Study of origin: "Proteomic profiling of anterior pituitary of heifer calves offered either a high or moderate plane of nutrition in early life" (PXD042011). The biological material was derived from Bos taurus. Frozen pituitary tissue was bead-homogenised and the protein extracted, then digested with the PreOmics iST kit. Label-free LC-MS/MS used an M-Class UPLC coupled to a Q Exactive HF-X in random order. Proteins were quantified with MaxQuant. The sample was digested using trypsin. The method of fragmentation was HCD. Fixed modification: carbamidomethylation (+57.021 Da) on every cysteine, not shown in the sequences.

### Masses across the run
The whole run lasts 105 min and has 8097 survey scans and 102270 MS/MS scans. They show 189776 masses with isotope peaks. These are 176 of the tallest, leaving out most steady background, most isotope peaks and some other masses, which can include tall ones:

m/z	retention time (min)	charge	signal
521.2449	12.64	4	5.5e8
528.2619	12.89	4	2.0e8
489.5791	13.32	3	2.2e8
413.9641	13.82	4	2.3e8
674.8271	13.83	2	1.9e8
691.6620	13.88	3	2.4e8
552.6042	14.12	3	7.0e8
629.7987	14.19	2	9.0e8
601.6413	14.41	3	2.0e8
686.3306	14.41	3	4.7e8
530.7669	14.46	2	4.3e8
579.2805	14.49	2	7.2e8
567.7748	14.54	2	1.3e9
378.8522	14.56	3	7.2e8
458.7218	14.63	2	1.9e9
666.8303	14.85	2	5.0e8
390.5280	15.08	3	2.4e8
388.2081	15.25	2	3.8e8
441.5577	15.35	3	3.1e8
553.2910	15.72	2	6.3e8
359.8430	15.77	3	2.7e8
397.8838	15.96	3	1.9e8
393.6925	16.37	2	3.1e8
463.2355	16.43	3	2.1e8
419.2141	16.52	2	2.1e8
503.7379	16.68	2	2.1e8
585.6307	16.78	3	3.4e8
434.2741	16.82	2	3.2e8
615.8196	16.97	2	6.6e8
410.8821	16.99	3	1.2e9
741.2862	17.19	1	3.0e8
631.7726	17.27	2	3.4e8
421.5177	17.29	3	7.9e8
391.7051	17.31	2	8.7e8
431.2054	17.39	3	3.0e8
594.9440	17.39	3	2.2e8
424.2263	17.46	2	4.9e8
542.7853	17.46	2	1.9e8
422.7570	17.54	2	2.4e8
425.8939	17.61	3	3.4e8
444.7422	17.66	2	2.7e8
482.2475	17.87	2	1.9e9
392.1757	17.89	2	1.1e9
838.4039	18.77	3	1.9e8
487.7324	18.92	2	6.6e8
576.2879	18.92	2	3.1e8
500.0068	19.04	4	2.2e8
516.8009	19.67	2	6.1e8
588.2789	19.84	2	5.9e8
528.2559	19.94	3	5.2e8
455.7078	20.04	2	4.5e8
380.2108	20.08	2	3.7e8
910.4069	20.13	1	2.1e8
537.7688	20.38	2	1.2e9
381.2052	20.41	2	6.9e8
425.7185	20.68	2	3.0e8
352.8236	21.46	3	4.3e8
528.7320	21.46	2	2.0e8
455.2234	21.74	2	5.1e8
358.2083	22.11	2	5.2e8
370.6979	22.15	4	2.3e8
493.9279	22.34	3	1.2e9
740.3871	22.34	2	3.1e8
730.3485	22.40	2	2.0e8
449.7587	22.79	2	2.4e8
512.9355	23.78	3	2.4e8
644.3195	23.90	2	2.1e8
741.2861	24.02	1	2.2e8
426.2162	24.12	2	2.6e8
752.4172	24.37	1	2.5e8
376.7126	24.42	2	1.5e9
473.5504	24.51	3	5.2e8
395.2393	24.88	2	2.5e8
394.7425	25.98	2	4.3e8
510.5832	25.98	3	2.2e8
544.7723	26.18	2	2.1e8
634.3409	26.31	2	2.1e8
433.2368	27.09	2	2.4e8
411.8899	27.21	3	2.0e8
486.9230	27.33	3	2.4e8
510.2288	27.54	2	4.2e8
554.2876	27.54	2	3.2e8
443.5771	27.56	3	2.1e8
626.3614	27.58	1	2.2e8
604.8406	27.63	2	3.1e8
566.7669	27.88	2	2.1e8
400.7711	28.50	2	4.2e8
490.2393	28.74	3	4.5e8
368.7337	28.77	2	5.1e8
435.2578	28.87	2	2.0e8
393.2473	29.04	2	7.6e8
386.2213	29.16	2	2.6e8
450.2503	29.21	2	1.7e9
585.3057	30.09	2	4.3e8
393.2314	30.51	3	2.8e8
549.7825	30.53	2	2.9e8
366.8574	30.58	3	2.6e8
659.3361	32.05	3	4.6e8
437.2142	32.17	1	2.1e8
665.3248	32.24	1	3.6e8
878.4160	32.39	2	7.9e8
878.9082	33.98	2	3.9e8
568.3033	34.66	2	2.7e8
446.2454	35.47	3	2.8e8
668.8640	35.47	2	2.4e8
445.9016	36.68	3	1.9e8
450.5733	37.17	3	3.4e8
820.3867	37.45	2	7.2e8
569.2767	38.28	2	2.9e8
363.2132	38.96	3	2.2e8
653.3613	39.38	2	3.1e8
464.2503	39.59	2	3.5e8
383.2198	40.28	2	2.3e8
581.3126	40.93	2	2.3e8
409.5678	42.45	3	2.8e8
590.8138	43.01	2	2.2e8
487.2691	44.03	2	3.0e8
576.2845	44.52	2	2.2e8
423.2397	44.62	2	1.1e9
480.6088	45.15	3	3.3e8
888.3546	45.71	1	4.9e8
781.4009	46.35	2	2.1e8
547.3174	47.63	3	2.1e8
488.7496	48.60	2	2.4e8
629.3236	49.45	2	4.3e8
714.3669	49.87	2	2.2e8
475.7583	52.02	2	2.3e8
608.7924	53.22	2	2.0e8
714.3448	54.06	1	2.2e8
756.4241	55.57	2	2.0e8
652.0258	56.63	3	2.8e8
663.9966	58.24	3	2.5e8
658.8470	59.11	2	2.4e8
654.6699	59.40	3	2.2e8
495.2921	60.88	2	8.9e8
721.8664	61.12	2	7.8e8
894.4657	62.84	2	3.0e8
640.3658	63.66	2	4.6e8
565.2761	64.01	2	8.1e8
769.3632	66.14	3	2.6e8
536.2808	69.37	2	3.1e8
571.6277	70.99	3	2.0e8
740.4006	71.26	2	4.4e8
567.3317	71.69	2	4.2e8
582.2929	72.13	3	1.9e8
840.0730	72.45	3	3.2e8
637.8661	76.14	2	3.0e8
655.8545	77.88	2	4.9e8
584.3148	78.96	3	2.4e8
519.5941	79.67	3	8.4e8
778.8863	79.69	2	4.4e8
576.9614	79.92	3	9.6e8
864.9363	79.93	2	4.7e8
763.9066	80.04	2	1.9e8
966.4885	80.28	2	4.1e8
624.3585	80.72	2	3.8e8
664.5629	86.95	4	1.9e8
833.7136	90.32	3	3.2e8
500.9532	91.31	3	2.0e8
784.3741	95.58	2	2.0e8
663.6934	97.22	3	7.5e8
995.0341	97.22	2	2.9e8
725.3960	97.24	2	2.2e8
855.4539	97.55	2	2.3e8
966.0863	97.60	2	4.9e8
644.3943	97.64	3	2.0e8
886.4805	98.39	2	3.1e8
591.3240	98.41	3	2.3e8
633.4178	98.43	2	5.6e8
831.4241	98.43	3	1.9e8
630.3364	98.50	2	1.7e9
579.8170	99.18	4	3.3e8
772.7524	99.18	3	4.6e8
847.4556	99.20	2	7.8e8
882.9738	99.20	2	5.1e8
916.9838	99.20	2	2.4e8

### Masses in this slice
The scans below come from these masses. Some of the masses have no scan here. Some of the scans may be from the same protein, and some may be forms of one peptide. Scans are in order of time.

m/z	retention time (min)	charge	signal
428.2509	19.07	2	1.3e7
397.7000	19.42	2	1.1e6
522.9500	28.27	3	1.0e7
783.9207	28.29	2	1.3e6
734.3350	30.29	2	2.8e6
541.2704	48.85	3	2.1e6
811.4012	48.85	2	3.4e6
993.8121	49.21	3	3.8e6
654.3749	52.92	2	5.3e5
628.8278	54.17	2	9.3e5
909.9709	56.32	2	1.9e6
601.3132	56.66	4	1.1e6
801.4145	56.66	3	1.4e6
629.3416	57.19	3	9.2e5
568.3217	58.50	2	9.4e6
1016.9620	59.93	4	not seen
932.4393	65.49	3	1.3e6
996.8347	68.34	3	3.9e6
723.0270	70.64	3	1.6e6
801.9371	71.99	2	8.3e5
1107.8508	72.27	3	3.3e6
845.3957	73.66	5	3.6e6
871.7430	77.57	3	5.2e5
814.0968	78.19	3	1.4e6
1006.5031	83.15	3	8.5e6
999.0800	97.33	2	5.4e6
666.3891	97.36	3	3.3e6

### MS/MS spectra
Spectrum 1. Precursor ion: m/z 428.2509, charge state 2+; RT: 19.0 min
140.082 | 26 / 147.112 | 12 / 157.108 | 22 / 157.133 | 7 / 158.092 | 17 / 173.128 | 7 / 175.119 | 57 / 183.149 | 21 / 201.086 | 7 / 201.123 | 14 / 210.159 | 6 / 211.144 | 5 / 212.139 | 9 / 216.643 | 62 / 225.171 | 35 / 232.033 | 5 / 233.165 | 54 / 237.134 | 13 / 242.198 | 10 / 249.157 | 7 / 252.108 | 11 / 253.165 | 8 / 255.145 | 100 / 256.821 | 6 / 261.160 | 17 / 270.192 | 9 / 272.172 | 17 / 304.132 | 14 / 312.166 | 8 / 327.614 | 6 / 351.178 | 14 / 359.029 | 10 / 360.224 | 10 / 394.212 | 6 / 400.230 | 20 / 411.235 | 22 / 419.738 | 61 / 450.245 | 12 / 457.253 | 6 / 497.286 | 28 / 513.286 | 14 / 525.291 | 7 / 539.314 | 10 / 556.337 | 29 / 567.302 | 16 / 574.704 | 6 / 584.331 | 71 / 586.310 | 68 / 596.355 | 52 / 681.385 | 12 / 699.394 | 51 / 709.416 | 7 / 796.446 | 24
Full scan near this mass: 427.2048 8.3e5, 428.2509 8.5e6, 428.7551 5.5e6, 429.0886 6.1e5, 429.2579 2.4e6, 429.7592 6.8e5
Best candidate: RIWGAPR 0.98
Ion assignments: y2-NH3 255.15 | b5 584.33 | y5 586.31 | parent-NH3++ 419.74 | y1 175.12 | y6 699.39 | a5 556.34 | y1-H2O 157.11 | y4 400.23 | y2 272.17 | y1-NH3 158.09 | b5-NH3 567.30 | b6 681.39 | a2 242.20 | b2 270.19 | b2-NH3 253.17

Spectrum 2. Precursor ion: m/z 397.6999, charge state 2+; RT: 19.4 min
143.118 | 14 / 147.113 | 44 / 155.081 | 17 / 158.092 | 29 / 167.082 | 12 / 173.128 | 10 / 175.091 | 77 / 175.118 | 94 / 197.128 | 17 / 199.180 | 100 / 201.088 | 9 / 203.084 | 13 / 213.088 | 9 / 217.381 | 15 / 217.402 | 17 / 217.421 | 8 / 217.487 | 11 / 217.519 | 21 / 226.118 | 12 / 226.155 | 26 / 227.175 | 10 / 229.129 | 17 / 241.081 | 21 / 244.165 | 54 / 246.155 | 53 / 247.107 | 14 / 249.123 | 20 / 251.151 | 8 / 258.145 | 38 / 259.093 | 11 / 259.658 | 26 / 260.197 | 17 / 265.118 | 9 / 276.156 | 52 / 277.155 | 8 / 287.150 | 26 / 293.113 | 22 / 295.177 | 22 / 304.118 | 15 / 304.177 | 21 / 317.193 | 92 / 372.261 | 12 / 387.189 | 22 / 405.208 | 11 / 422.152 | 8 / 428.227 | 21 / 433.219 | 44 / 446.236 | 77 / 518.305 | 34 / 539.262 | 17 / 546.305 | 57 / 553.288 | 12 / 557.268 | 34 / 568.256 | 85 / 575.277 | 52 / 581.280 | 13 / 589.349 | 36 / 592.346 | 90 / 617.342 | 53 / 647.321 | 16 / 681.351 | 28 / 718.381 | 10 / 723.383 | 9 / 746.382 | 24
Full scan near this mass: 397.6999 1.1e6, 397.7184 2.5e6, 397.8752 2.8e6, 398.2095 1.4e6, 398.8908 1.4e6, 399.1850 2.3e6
Best candidate: unknown

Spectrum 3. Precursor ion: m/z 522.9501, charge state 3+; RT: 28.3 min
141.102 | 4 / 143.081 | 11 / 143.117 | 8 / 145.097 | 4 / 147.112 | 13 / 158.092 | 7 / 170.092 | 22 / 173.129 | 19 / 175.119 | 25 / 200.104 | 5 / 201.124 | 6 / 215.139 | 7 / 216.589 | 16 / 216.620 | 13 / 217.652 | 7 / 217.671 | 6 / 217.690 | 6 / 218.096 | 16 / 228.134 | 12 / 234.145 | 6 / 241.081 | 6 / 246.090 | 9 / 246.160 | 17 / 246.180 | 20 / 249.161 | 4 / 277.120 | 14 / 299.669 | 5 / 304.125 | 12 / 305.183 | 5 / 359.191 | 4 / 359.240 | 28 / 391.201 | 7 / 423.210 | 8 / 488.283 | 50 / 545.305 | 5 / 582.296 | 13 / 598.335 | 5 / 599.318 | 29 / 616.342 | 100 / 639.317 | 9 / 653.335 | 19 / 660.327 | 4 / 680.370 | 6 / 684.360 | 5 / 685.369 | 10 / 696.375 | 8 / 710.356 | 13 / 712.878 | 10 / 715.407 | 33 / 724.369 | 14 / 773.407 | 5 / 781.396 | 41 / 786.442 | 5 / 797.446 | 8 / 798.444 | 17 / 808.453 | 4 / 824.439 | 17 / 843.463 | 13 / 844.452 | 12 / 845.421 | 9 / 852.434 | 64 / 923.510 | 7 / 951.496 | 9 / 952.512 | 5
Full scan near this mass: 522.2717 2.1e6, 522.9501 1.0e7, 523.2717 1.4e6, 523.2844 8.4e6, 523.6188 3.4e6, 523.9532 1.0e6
Best candidate: AAPRGEAAGAVQELAR 0.99
Ion assignments: y5 616.34 | b10 852.43 | y4 488.28 | b9 781.40 | y6 715.41 | y5-NH3 599.32 | y3 359.24 | y1 175.12 | b7 653.34 | a10 824.44 | y2 246.16 | b8 724.37 | b6 582.30 | y8 843.46 | internal VQ 228.13 | b2 143.08 | y14++ 712.88 | b11 951.50 | a8 696.38 | y1-NH3 158.09 | b9++ 391.20 | a11 923.51 | internal AAG 200.10 | y7 786.44 | y5-H2O++ 299.67 | y5-H2O 598.34

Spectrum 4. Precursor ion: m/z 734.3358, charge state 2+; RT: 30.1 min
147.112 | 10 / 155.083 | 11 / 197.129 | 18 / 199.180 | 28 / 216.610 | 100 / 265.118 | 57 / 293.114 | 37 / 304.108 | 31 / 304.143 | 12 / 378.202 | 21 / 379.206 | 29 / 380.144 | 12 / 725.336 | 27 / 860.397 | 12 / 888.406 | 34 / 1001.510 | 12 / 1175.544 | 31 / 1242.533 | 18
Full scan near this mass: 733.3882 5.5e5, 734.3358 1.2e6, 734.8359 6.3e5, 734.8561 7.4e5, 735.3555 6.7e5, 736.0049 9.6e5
Best candidate: YESSLYSQEYAK 0.99
Ion assignments: a2 265.12 | b2 293.11 | y7 888.41 | y10 1175.54 | y6 725.34 | b3 380.14 | y8 1001.51 | y1 147.11

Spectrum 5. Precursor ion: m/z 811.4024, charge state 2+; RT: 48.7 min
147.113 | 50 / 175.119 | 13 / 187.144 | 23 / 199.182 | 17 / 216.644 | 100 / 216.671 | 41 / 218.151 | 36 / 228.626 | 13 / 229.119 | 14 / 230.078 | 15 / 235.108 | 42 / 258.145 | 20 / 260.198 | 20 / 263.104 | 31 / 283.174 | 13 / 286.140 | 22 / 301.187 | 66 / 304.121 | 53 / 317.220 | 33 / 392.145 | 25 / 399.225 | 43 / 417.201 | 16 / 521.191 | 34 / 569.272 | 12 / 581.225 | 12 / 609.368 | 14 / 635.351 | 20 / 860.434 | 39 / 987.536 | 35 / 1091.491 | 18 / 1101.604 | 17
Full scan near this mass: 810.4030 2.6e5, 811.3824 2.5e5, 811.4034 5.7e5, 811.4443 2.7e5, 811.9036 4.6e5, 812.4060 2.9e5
Best candidate: DFEELKAEEVDVAK 0.99
Ion assignments: y1 147.11 | a2 235.11 | y8 860.43 | y2 218.15 | b4 521.19 | y3 317.22 | b2 263.10 | b3 392.15 | b9 1091.49 | y10 1101.60 | b7++ 417.20
Likely also present: VEGIVHPTTAEIDLK, 2+, precursor 811.44. Ions: b2 229.12 | y2 260.20 | b3 286.14 | b4 399.23 | b6 635.35 | y9 987.54

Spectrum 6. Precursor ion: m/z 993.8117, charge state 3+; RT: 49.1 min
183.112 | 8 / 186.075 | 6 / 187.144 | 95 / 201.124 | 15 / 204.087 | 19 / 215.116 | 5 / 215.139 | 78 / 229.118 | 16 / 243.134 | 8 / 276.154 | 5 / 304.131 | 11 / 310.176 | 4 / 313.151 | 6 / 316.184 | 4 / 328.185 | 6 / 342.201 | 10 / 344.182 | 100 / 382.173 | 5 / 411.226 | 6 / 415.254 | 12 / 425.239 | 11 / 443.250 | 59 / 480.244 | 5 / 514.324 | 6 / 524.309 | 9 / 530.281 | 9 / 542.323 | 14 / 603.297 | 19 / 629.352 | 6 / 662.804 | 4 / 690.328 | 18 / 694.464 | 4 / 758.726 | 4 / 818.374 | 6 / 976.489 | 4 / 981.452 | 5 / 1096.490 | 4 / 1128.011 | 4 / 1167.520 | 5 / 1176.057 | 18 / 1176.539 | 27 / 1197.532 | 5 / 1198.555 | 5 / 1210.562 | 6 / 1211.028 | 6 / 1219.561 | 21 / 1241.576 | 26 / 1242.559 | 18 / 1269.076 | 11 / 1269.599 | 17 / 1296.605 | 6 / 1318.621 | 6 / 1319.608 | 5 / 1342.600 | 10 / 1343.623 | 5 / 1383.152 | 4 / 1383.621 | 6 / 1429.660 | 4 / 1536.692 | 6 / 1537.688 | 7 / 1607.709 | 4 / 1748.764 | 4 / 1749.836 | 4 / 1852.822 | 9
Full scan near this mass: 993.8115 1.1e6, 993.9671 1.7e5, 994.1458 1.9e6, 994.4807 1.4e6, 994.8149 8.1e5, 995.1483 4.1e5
Best candidate: TLEVVSPSQSVTGSAGHTPYYQSPTEEK 0.99
Ion assignments: b3 344.18 | a2 187.14 | b2 215.14 | b4 443.25 | y10 1241.58 | y23++ 1219.56 | y5 603.30 | y6 690.33 | y22++ 1176.06 | internal EV 229.12 | internal VT 201.12 | b5 542.32 | a4 415.25 | b4-H2O 425.24 | y24++ 1269.08 | internal LEV 342.20 | y11 1342.60 | b5-H2O 524.31 | y17 1852.82 | internal VT-H2O 183.11 | internal LE 243.13 | y13 isotope 1537.69 | internal EVV 328.19 | a5 514.32 | b6 629.35 | y13 1536.69 | y23-NH3++ 1211.03 | y7 818.37 | y23-H2O++ 1210.56 | y25++ 1318.62 | internal PSQ 313.15 | y8 981.45 | b26-H2O++ 1343.62 | y2 276.15 | y22-NH3++ 1167.52 | internal EVV-H2O 310.18 | y14 1607.71 | y26++ 1383.15 | a3 316.18 | y11-H2O++ 662.80

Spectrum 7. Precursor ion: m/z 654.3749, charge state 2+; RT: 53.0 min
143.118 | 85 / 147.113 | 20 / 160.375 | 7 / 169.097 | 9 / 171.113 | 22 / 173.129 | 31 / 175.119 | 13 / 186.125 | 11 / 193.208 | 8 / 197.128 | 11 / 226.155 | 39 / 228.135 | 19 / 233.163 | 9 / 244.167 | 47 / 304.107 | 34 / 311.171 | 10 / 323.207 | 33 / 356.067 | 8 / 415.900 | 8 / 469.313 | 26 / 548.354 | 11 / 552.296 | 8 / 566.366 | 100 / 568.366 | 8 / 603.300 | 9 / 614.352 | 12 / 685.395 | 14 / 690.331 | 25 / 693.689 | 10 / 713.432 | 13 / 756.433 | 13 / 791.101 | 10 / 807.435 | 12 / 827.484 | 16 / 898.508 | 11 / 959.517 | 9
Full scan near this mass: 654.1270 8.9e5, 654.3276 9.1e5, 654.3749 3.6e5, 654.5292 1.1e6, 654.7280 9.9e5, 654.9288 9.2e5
Best candidate: GLPAAAAAAAAPLSR 0.99
Ion assignments: a2 143.12 | b2 171.11 | y9 827.48 | y7 685.40 | y1 175.12 | y8 756.43 | y6 614.35 | y10 898.51 | internal PAAA 311.17

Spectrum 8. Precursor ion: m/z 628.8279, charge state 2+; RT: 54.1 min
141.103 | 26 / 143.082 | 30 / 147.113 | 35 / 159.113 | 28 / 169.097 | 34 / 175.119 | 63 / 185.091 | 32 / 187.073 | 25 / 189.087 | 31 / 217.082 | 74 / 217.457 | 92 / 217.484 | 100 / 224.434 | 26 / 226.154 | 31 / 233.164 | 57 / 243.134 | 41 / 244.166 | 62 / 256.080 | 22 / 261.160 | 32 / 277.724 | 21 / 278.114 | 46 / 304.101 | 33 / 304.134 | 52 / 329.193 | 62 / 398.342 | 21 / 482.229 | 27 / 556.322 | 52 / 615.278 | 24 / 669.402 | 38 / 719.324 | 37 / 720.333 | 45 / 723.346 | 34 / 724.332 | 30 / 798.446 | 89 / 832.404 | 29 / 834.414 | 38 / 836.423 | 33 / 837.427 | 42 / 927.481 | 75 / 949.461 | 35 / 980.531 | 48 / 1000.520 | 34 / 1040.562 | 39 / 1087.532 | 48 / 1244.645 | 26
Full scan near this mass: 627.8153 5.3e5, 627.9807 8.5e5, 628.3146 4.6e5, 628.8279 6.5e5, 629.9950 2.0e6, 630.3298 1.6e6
Best candidate: TDLEELNLGPR 0.99
Ion assignments: y7 798.45 | y8 927.48 | b2 217.08 | y1 175.12 | y3 329.19 | y5 556.32 | y9 1040.56 | y6 669.40 | a2 189.09

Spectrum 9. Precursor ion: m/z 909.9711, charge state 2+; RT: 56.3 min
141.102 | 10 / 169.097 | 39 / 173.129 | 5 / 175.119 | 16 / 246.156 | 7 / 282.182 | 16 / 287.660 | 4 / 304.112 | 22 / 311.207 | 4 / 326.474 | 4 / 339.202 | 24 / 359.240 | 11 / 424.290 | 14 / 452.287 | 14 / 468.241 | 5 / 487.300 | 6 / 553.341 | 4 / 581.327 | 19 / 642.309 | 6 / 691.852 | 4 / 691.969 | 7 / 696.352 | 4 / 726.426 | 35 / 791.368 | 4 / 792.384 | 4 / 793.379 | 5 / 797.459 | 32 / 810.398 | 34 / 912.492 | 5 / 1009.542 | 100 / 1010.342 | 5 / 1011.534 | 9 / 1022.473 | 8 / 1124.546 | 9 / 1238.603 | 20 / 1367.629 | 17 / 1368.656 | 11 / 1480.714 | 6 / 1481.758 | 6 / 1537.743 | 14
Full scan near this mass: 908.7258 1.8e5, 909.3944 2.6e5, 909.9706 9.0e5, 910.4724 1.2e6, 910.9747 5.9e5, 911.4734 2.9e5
Best candidate: PALGLENDPDAPAAQLAR 0.99
Ion assignments: y10 1009.54 | b2 169.10 | y7 726.43 | b8 810.40 | y8 797.46 | b4 339.20 | y12 1238.60 | b6 581.33 | y1 175.12 | b3 282.18 | a5 424.29 | b5 452.29 | y15 1537.74 | y3 359.24 | a2 141.10 | b10 1022.47 | y2 246.16 | y4 487.30 | y9 912.49 | b8-NH3 793.38 | a4 311.21 | b8-H2O 792.38

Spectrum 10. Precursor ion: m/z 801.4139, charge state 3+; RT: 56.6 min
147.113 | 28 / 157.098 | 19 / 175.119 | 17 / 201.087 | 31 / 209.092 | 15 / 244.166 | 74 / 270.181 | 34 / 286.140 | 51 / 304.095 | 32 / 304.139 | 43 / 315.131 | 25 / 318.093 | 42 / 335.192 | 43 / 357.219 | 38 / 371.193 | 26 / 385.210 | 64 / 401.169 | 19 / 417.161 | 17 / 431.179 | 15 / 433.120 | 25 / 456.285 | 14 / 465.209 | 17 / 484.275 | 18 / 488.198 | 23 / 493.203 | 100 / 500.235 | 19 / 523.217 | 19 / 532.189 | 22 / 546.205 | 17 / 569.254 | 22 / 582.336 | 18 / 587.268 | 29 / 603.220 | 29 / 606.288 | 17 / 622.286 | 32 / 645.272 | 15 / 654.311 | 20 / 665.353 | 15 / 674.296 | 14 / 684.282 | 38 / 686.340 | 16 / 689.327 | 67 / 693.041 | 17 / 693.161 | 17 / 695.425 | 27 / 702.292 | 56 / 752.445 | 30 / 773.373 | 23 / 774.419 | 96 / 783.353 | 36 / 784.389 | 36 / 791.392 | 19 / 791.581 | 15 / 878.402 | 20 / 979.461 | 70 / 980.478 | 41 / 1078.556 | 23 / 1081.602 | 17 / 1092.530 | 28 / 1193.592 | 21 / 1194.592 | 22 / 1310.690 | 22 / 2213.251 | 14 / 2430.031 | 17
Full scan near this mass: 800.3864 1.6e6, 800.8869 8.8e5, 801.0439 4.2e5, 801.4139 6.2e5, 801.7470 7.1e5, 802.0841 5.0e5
Best candidate: RSLPAGLGLSETQITSHGFDSTK 0.99
Ion assignments: y9 979.46 | y3 335.19 | b3 357.22 | b8 752.45 | y10 1092.53 | y1 147.11 | b7 695.43 | y7-H2O 773.37 | b13 1310.69 | y6 654.31 | y8 878.40 | b6 582.34 | b11 1081.60

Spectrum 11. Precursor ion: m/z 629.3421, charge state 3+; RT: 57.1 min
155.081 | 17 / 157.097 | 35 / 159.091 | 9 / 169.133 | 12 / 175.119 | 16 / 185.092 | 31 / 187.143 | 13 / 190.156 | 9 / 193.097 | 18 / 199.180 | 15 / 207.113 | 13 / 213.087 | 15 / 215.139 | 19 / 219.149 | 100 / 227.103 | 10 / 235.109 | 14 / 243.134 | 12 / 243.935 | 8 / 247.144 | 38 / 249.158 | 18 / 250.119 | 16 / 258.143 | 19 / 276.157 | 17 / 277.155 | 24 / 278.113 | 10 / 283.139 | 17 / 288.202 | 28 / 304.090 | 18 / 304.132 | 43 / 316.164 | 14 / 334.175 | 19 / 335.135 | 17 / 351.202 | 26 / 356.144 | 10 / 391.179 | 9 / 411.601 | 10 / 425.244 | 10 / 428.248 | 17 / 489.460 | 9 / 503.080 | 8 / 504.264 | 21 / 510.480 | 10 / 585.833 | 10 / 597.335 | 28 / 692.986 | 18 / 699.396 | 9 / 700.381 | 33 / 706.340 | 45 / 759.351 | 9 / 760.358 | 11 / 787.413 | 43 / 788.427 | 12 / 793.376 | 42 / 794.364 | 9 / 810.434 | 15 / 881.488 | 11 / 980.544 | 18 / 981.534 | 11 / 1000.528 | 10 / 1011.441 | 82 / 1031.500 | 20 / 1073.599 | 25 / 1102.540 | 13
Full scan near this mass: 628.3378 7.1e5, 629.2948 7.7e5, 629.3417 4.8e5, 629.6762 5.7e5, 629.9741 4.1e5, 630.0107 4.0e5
Best candidate: AGATLEIKDTVSPVLDEK 0.90
Ion assignments: y7 787.41 | y6 700.38 | y4 504.26 | y2-H2O 258.14 | b4-H2O 283.14 | y2 276.16 | y10 1102.54 | b10 1000.53 | y3 391.18

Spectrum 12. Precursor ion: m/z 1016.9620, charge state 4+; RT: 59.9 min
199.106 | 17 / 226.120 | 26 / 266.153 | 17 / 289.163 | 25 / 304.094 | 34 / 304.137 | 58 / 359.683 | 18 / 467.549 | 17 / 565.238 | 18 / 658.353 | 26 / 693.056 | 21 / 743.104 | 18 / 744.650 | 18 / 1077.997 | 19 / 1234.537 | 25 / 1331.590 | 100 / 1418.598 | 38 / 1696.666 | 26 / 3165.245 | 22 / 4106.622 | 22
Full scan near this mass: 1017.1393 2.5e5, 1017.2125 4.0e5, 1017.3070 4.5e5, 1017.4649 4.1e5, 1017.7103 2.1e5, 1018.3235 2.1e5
Best candidate: QSPDHPTVGAGMLHITENGPTEVDYSPSDMQDSSLSHK 0.60
Ion assignments: y12 1331.59 | y6 658.35 | y11 1234.54 | b5 565.24

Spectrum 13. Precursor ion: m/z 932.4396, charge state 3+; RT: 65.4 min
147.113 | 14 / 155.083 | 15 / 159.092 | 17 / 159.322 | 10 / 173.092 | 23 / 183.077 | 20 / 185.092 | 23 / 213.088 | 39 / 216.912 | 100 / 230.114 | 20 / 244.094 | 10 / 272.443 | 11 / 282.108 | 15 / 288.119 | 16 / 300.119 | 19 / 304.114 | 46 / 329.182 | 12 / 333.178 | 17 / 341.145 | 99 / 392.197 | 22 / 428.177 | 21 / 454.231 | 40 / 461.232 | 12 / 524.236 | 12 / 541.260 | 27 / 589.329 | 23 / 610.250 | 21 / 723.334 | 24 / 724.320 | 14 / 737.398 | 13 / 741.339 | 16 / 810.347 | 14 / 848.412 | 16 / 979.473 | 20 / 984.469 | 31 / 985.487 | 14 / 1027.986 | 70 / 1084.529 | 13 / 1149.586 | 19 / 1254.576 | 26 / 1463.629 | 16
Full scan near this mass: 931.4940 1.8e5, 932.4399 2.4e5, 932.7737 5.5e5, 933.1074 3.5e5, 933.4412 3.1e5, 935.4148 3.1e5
Best candidate: EASPDQISPVSDMTSTGLFQDKQEGK 0.90
Ion assignments: internal PDQ 341.15 | y19++ 1027.99 | internal PDQI 454.23 | y18++ 984.47 | internal PDQIS 541.26 | b7-H2O 723.33 | a2 173.09 | y5 589.33 | b6-H2O 610.25 | internal SPDQ 428.18 | b2-H2O 183.08 | y8 979.47 | internal SPD 300.12 | y10 1149.59 | y3 333.18 | b3 288.12 | b7 741.34 | internal SPD-H2O 282.11 | b7-NH3 724.32 | y1 147.11 | y20++ 1084.53 | internal QIS 329.18 | y4 461.23

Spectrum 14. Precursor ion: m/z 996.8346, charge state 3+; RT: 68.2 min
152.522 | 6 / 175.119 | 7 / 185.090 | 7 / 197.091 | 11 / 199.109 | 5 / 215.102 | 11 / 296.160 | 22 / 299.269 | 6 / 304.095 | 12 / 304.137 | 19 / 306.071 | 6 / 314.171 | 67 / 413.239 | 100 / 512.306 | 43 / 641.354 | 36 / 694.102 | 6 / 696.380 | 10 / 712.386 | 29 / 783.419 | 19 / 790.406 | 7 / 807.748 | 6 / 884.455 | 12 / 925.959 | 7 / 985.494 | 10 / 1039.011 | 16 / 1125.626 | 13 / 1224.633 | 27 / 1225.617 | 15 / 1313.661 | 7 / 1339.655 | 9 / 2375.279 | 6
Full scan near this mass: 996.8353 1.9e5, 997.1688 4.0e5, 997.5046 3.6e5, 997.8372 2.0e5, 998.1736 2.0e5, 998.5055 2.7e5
Best candidate: [Acetyl]-ATVVVEAAEPEPSGSIANPAATTSPSLSHR 0.90
Ion assignments: b4 413.24 | b3 314.17 | b5 512.31 | b6 641.35 | b7 712.39 | y12 1224.63 | b3-H2O 296.16 | b8 783.42 | y21++ 1039.01 | y8 884.46 | b2-H2O 197.09 | b2 215.10 | y9 985.49 | y6 696.38 | y19++ 925.96 | internal PS 185.09 | y1 175.12

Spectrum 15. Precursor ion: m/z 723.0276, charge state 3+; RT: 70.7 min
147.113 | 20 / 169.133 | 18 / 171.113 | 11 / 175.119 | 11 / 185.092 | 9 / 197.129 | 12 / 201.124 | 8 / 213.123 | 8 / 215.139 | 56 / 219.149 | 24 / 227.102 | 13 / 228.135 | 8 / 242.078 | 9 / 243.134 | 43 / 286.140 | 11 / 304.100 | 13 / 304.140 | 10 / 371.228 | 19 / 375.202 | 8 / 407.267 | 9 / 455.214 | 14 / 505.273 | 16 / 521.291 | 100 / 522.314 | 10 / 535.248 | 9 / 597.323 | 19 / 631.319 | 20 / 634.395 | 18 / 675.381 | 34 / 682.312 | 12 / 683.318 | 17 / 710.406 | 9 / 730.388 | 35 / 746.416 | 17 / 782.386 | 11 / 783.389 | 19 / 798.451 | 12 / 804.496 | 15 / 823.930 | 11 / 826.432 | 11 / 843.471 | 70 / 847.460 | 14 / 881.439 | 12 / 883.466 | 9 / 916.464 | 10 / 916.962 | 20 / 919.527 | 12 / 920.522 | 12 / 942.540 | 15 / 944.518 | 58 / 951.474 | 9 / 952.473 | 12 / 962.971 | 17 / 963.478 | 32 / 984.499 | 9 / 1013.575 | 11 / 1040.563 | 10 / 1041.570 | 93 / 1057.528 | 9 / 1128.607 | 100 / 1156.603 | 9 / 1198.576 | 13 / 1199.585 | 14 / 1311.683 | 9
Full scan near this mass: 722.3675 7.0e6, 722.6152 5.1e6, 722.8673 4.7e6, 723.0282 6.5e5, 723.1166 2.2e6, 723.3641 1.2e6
Against scan 8, the neutral mass is about 910.42 Da heavier. The peaks in common include scan 8's y1, y7 and y9.
Best candidate: IEYDAYRTDLEELNLGPR 0.90
Ion assignments: a2 215.14 | b2 243.13 | y16++ isotope 963.48 | y16++ 962.97 | y7 798.45 | y15++ 881.44 | y14++ 823.93 | y1 175.12 | y9 1040.56

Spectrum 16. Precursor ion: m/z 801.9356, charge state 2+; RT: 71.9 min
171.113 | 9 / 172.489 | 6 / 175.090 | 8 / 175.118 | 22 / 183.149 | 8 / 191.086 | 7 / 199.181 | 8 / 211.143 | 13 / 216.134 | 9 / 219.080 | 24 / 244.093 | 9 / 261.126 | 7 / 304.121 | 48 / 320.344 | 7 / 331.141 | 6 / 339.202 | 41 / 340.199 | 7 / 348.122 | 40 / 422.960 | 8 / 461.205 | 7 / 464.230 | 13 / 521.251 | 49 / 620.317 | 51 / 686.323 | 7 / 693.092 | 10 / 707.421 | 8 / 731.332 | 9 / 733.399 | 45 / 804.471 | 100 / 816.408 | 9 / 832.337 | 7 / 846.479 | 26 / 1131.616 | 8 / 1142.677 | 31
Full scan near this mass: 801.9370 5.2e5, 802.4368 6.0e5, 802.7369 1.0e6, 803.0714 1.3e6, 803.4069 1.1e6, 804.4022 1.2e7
Best candidate: SMEIPLQPPPPLQR 0.90
Ion assignments: y7 804.47 | internal PLQ 339.20 | b3 348.12 | y10 1142.68 | b2 219.08 | y1 175.12 | y6 707.42 | a2 191.09 | b4 461.21
Likely also present: AMQDAEVSKSDIGEVILVGGMTR, 3+, precursor 802.74. Ions: b3 331.14 | y4 464.23 | y5 521.25 | y6 620.32 | y7 733.40 | y11 1131.62

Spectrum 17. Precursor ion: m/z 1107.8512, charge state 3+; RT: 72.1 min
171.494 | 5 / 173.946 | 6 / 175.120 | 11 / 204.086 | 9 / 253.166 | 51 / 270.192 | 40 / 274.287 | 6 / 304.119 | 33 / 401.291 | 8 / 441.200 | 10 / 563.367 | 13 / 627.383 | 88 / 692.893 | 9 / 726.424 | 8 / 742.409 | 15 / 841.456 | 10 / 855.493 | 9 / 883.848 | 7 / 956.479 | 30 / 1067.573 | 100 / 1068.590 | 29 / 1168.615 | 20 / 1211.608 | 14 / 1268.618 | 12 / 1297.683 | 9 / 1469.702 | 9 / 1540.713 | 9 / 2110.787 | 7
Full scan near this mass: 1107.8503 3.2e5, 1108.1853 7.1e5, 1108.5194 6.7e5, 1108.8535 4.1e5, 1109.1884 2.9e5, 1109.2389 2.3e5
Best candidate: LRPPVYDDGPTGPDGEDAGDETPDLDPELLR 0.99
Ion assignments: y9 1067.57 | y5 627.38 | b2-NH3 253.17 | b2 270.19 | b8 956.48 | y10 1168.62 | y6 742.41 | b11 1211.61 | b5 563.37 | b12 1268.62 | y1 175.12 | b7 841.46 | internal PDLD 441.20 | y7 855.49 | y11 1297.68 | y13 1469.70 | b6 726.42 | y3 401.29

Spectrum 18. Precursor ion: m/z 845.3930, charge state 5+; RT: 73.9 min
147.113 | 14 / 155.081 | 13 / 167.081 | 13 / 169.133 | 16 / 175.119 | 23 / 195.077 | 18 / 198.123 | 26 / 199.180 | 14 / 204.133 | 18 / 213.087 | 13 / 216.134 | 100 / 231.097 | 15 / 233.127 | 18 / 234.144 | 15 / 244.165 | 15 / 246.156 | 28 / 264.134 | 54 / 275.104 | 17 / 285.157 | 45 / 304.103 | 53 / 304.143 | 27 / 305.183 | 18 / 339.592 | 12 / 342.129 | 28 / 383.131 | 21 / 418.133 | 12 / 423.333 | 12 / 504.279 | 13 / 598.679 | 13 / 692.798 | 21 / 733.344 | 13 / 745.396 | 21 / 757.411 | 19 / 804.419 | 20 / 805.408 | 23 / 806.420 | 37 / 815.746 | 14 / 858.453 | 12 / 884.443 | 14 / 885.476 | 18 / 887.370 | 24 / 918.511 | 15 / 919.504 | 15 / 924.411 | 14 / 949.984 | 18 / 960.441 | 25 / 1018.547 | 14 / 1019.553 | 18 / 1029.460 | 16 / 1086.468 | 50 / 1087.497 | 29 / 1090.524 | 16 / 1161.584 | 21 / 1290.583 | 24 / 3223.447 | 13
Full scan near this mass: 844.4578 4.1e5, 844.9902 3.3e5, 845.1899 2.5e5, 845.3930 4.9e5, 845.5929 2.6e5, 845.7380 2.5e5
Best candidate: no peptide assigned

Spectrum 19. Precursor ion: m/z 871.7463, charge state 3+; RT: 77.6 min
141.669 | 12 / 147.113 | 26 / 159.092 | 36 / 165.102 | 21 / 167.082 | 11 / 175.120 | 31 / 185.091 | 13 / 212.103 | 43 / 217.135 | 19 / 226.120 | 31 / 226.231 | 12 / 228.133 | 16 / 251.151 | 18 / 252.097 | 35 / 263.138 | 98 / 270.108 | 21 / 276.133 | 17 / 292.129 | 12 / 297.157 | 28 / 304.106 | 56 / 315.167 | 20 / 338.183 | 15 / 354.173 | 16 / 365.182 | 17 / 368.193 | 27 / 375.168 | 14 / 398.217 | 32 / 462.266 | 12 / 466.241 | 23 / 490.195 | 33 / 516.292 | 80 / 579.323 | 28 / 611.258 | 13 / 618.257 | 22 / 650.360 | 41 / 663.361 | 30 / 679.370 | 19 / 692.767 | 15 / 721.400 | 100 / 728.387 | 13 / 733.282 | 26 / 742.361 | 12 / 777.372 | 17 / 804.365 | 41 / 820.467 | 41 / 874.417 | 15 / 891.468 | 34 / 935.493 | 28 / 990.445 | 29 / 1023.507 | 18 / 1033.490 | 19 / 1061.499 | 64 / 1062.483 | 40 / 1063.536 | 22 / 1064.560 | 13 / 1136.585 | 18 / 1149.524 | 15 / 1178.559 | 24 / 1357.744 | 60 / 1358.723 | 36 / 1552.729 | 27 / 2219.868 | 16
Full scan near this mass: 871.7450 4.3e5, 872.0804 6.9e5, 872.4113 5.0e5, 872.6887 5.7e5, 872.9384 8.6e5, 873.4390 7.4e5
Best candidate: LHFYDQWAPNYDQDVAALQYR 0.99
Ion assignments: y6 721.40 | y7 820.47 | b6 804.37 | y5 650.36 | Imm-W 159.09 | internal PNYD 490.20 | b3 398.22 | y1 175.12 | b7 990.45 | y4 579.32 | y8 935.49 | y13 1552.73 | internal PNYDQD 733.28 | y3 466.24 | y9 1063.54 | b2 251.15 | y2 338.18 | internal PNY 375.17
Likely also present: INSAPQQIEVFPPFR, 2+, precursor 871.97. Ions: b2 228.13 | b3 315.17 | y4 516.29 | y5 663.36 | y7 891.47

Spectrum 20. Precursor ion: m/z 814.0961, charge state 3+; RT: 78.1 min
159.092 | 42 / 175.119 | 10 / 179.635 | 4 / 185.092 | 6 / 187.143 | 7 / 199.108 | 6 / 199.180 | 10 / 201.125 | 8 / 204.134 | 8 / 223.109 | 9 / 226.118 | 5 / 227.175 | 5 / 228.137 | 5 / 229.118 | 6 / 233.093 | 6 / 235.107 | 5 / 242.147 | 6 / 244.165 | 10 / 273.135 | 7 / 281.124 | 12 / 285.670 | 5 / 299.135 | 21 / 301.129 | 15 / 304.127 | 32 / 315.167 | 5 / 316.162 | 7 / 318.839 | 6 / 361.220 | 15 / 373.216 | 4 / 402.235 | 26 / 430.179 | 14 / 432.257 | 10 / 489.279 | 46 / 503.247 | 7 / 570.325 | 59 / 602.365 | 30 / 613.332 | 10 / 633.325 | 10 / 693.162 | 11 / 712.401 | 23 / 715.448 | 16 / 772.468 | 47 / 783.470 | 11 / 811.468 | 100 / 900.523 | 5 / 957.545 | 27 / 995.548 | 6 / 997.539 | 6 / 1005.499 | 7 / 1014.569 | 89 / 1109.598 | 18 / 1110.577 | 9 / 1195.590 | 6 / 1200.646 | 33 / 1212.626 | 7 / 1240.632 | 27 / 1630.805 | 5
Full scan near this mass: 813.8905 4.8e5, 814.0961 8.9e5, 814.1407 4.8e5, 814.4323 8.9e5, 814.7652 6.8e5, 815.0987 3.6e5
Best candidate: VREVEVVPSNMWGGQGLLGASVR 0.99
Ion assignments: b7 811.47 | y11 1014.57 | y8 772.47 | y5 489.28 | Imm-W 159.09 | y12 1200.65 | y6 602.37 | b11 1240.63 | y10 957.55 | b6 712.40 | internal PSN 299.14 | b10 1109.60 | y7 715.45 | y3 361.22 | internal WGG 301.13 | internal PSNM 430.18 | internal PSN-H2O 281.12 | a7 783.47 | y4 432.26 | y1 175.12 | internal LL-CO 199.18 | b5 613.33 | internal EV-CO 201.13 | internal PS 185.09 | internal EV 229.12 | b9 995.55 | y11-NH3 997.54 | internal LL 227.18 | y9 900.52 | internal GASV 315.17

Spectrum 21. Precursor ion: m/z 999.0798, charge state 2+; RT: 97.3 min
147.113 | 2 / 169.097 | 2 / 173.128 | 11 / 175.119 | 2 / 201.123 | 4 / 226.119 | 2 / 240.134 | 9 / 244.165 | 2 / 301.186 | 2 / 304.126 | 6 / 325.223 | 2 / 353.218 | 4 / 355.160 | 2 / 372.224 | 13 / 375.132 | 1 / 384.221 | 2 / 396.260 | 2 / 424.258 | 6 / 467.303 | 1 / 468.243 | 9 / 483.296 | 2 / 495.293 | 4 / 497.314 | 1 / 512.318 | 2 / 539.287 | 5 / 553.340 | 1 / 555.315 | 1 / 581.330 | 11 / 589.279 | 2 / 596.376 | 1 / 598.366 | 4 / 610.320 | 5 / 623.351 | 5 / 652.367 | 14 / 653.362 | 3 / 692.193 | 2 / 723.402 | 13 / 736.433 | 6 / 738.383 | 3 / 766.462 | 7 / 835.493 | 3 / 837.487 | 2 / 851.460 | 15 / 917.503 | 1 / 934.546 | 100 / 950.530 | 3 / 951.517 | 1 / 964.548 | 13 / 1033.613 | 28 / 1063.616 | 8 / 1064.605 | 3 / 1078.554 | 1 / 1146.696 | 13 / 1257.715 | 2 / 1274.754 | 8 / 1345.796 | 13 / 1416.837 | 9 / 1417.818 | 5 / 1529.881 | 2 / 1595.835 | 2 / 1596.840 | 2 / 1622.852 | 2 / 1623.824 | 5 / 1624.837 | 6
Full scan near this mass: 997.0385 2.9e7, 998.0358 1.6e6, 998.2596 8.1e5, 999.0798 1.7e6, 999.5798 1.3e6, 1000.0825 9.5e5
Best candidate: LDPAALAAQLVPAPAPAAALR 0.99
Ion assignments: y10 934.55 | y11 1033.61 | b9 851.46 | b7 652.37 | b10 964.55 | y14 1345.80 | b8 723.40 | y12 1146.70 | b6 581.33 | b5 468.24 | internal PAA 240.13 | y15 1416.84 | y13 1274.75 | b11 1063.62 | y8 766.46 | internal PAALA 424.26 | y6 598.37 | internal PAAL 353.22 | internal PAALAA 495.29 | a2 201.12 | internal LAAQ 384.22 | internal PA 169.10 | y1 175.12 | internal DPAA 355.16 | y9 837.49 | y13-NH3 1257.72

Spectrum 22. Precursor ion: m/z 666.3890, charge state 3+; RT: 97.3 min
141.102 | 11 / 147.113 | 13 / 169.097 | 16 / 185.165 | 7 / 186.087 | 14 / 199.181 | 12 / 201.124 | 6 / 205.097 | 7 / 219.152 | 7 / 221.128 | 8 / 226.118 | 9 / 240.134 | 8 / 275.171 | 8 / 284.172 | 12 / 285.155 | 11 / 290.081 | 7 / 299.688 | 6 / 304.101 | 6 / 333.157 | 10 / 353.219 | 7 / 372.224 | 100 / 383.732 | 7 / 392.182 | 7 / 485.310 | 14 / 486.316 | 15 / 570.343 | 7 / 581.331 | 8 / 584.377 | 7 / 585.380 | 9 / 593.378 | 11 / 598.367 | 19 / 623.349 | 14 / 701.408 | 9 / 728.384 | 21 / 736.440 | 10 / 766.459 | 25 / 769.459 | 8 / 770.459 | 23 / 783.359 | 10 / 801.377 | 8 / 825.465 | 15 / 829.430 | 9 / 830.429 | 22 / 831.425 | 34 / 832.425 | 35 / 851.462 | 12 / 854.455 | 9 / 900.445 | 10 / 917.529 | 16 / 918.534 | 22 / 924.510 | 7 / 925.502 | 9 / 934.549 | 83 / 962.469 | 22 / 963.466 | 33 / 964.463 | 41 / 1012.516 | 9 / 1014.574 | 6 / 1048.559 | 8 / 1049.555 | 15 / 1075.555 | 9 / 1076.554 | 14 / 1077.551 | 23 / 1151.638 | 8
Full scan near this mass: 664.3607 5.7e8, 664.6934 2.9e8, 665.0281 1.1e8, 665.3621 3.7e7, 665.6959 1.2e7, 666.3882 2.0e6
The same neutral mass as scan 21, at another charge and at about the same time. Recurring here: that scan's b6, b9, y6, y8 and y10.
Best candidate: LDPAALAAQLVPAPAPAAALR 0.90
Ion assignments: y10 934.55 | y8 766.46 | y6 598.37 | y10-NH3 917.53 | b9 851.46 | b6 581.33 | y8++ 383.73 | y6++ 299.69 | a2 201.12

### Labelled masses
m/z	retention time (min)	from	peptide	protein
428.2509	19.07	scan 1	RIWGAPR	PCSK1N
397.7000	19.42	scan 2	no label	-
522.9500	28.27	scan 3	AAPRGEAAGAVQELAR	PCSK1N
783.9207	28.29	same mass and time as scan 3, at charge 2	AAPRGEAAGAVQELAR	PCSK1N
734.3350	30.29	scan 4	YESSLYSQEYAK	MAP1B
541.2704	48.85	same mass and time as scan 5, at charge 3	DFEELKAEEVDVAK	MAP1B
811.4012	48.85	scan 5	DFEELKAEEVDVAK	MAP1B
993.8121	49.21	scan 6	TLEVVSPSQSVTGSAGHTPYYQSPTEEK	MAP1B
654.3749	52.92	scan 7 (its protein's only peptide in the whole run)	GLPAAAAAAAAPLSR	FAM8A1 (rests on one peptide)
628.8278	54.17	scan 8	TDLEELNLGPR	ARFIP1
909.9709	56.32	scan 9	PALGLENDPDAPAAQLAR	PCSK1N
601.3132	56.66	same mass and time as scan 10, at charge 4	RSLPAGLGLSETQITSHGFDSTK	ARFIP1
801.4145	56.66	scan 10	RSLPAGLGLSETQITSHGFDSTK	ARFIP1
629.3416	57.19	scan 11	AGATLEIKDTVSPVLDEK	MAP1B
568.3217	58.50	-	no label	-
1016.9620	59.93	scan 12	QSPDHPTVGAGMLHITENGPTEVDYSPSDMQDSSLSHK (uncertain)	MAP1B, if the peptide is right
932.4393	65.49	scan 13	EASPDQISPVSDMTSTGLFQDKQEGK	MAP1B
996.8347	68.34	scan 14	[Acetyl]-ATVVVEAAEPEPSGSIANPAATTSPSLSHR	MAP1B
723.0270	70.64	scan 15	IEYDAYRTDLEELNLGPR	ARFIP1
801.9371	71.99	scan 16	SMEIPLQPPPPLQR	GORASP1
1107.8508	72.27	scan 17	LRPPVYDDGPTGPDGEDAGDETPDLDPELLR	PCSK1N
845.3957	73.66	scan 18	no label	-
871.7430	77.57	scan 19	LHFYDQWAPNYDQDVAALQYR	METTL27
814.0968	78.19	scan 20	VREVEVVPSNMWGGQGLLGASVR	GORASP1
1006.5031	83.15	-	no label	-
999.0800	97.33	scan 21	LDPAALAAQLVPAPAPAAALR	PCSK1N
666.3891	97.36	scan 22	LDPAALAAQLVPAPAPAAALR	PCSK1N

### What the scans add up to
- Scans 1, 3, 9, 17, 21 and 22: 5 peptides of Proprotein convertase subtilisin/kexin type 1 inhibitor (PCSK1N, F6Q794). These scans cover residues 106-121, 155-161, 165-182 and 189-240 of its 303 residues.
- Scans 4, 5, 6, 11, 13 and 14: 6 peptides of Microtubule associated protein 1B (MAP1B, A0A3Q1MTY6). These scans cover residues 2-31, 836-849, 1157-1168, 1227-1244, 1311-1338 and 1430-1455 of its 2463 residues. Scan 12 may belong here too.
- Scans 8, 10 and 15: 3 peptides of ADP ribosylation factor interacting protein 1 (ARFIP1, A0AAA9SPQ2). These scans cover residues 47-69 and 277-294 of its 385 residues.
- Scans 16 and 20: 2 peptides of Golgi reassembly stacking protein 1 (GORASP1, A0A3Q1M072). These scans cover residues 143-165 and 350-363 of its 506 residues.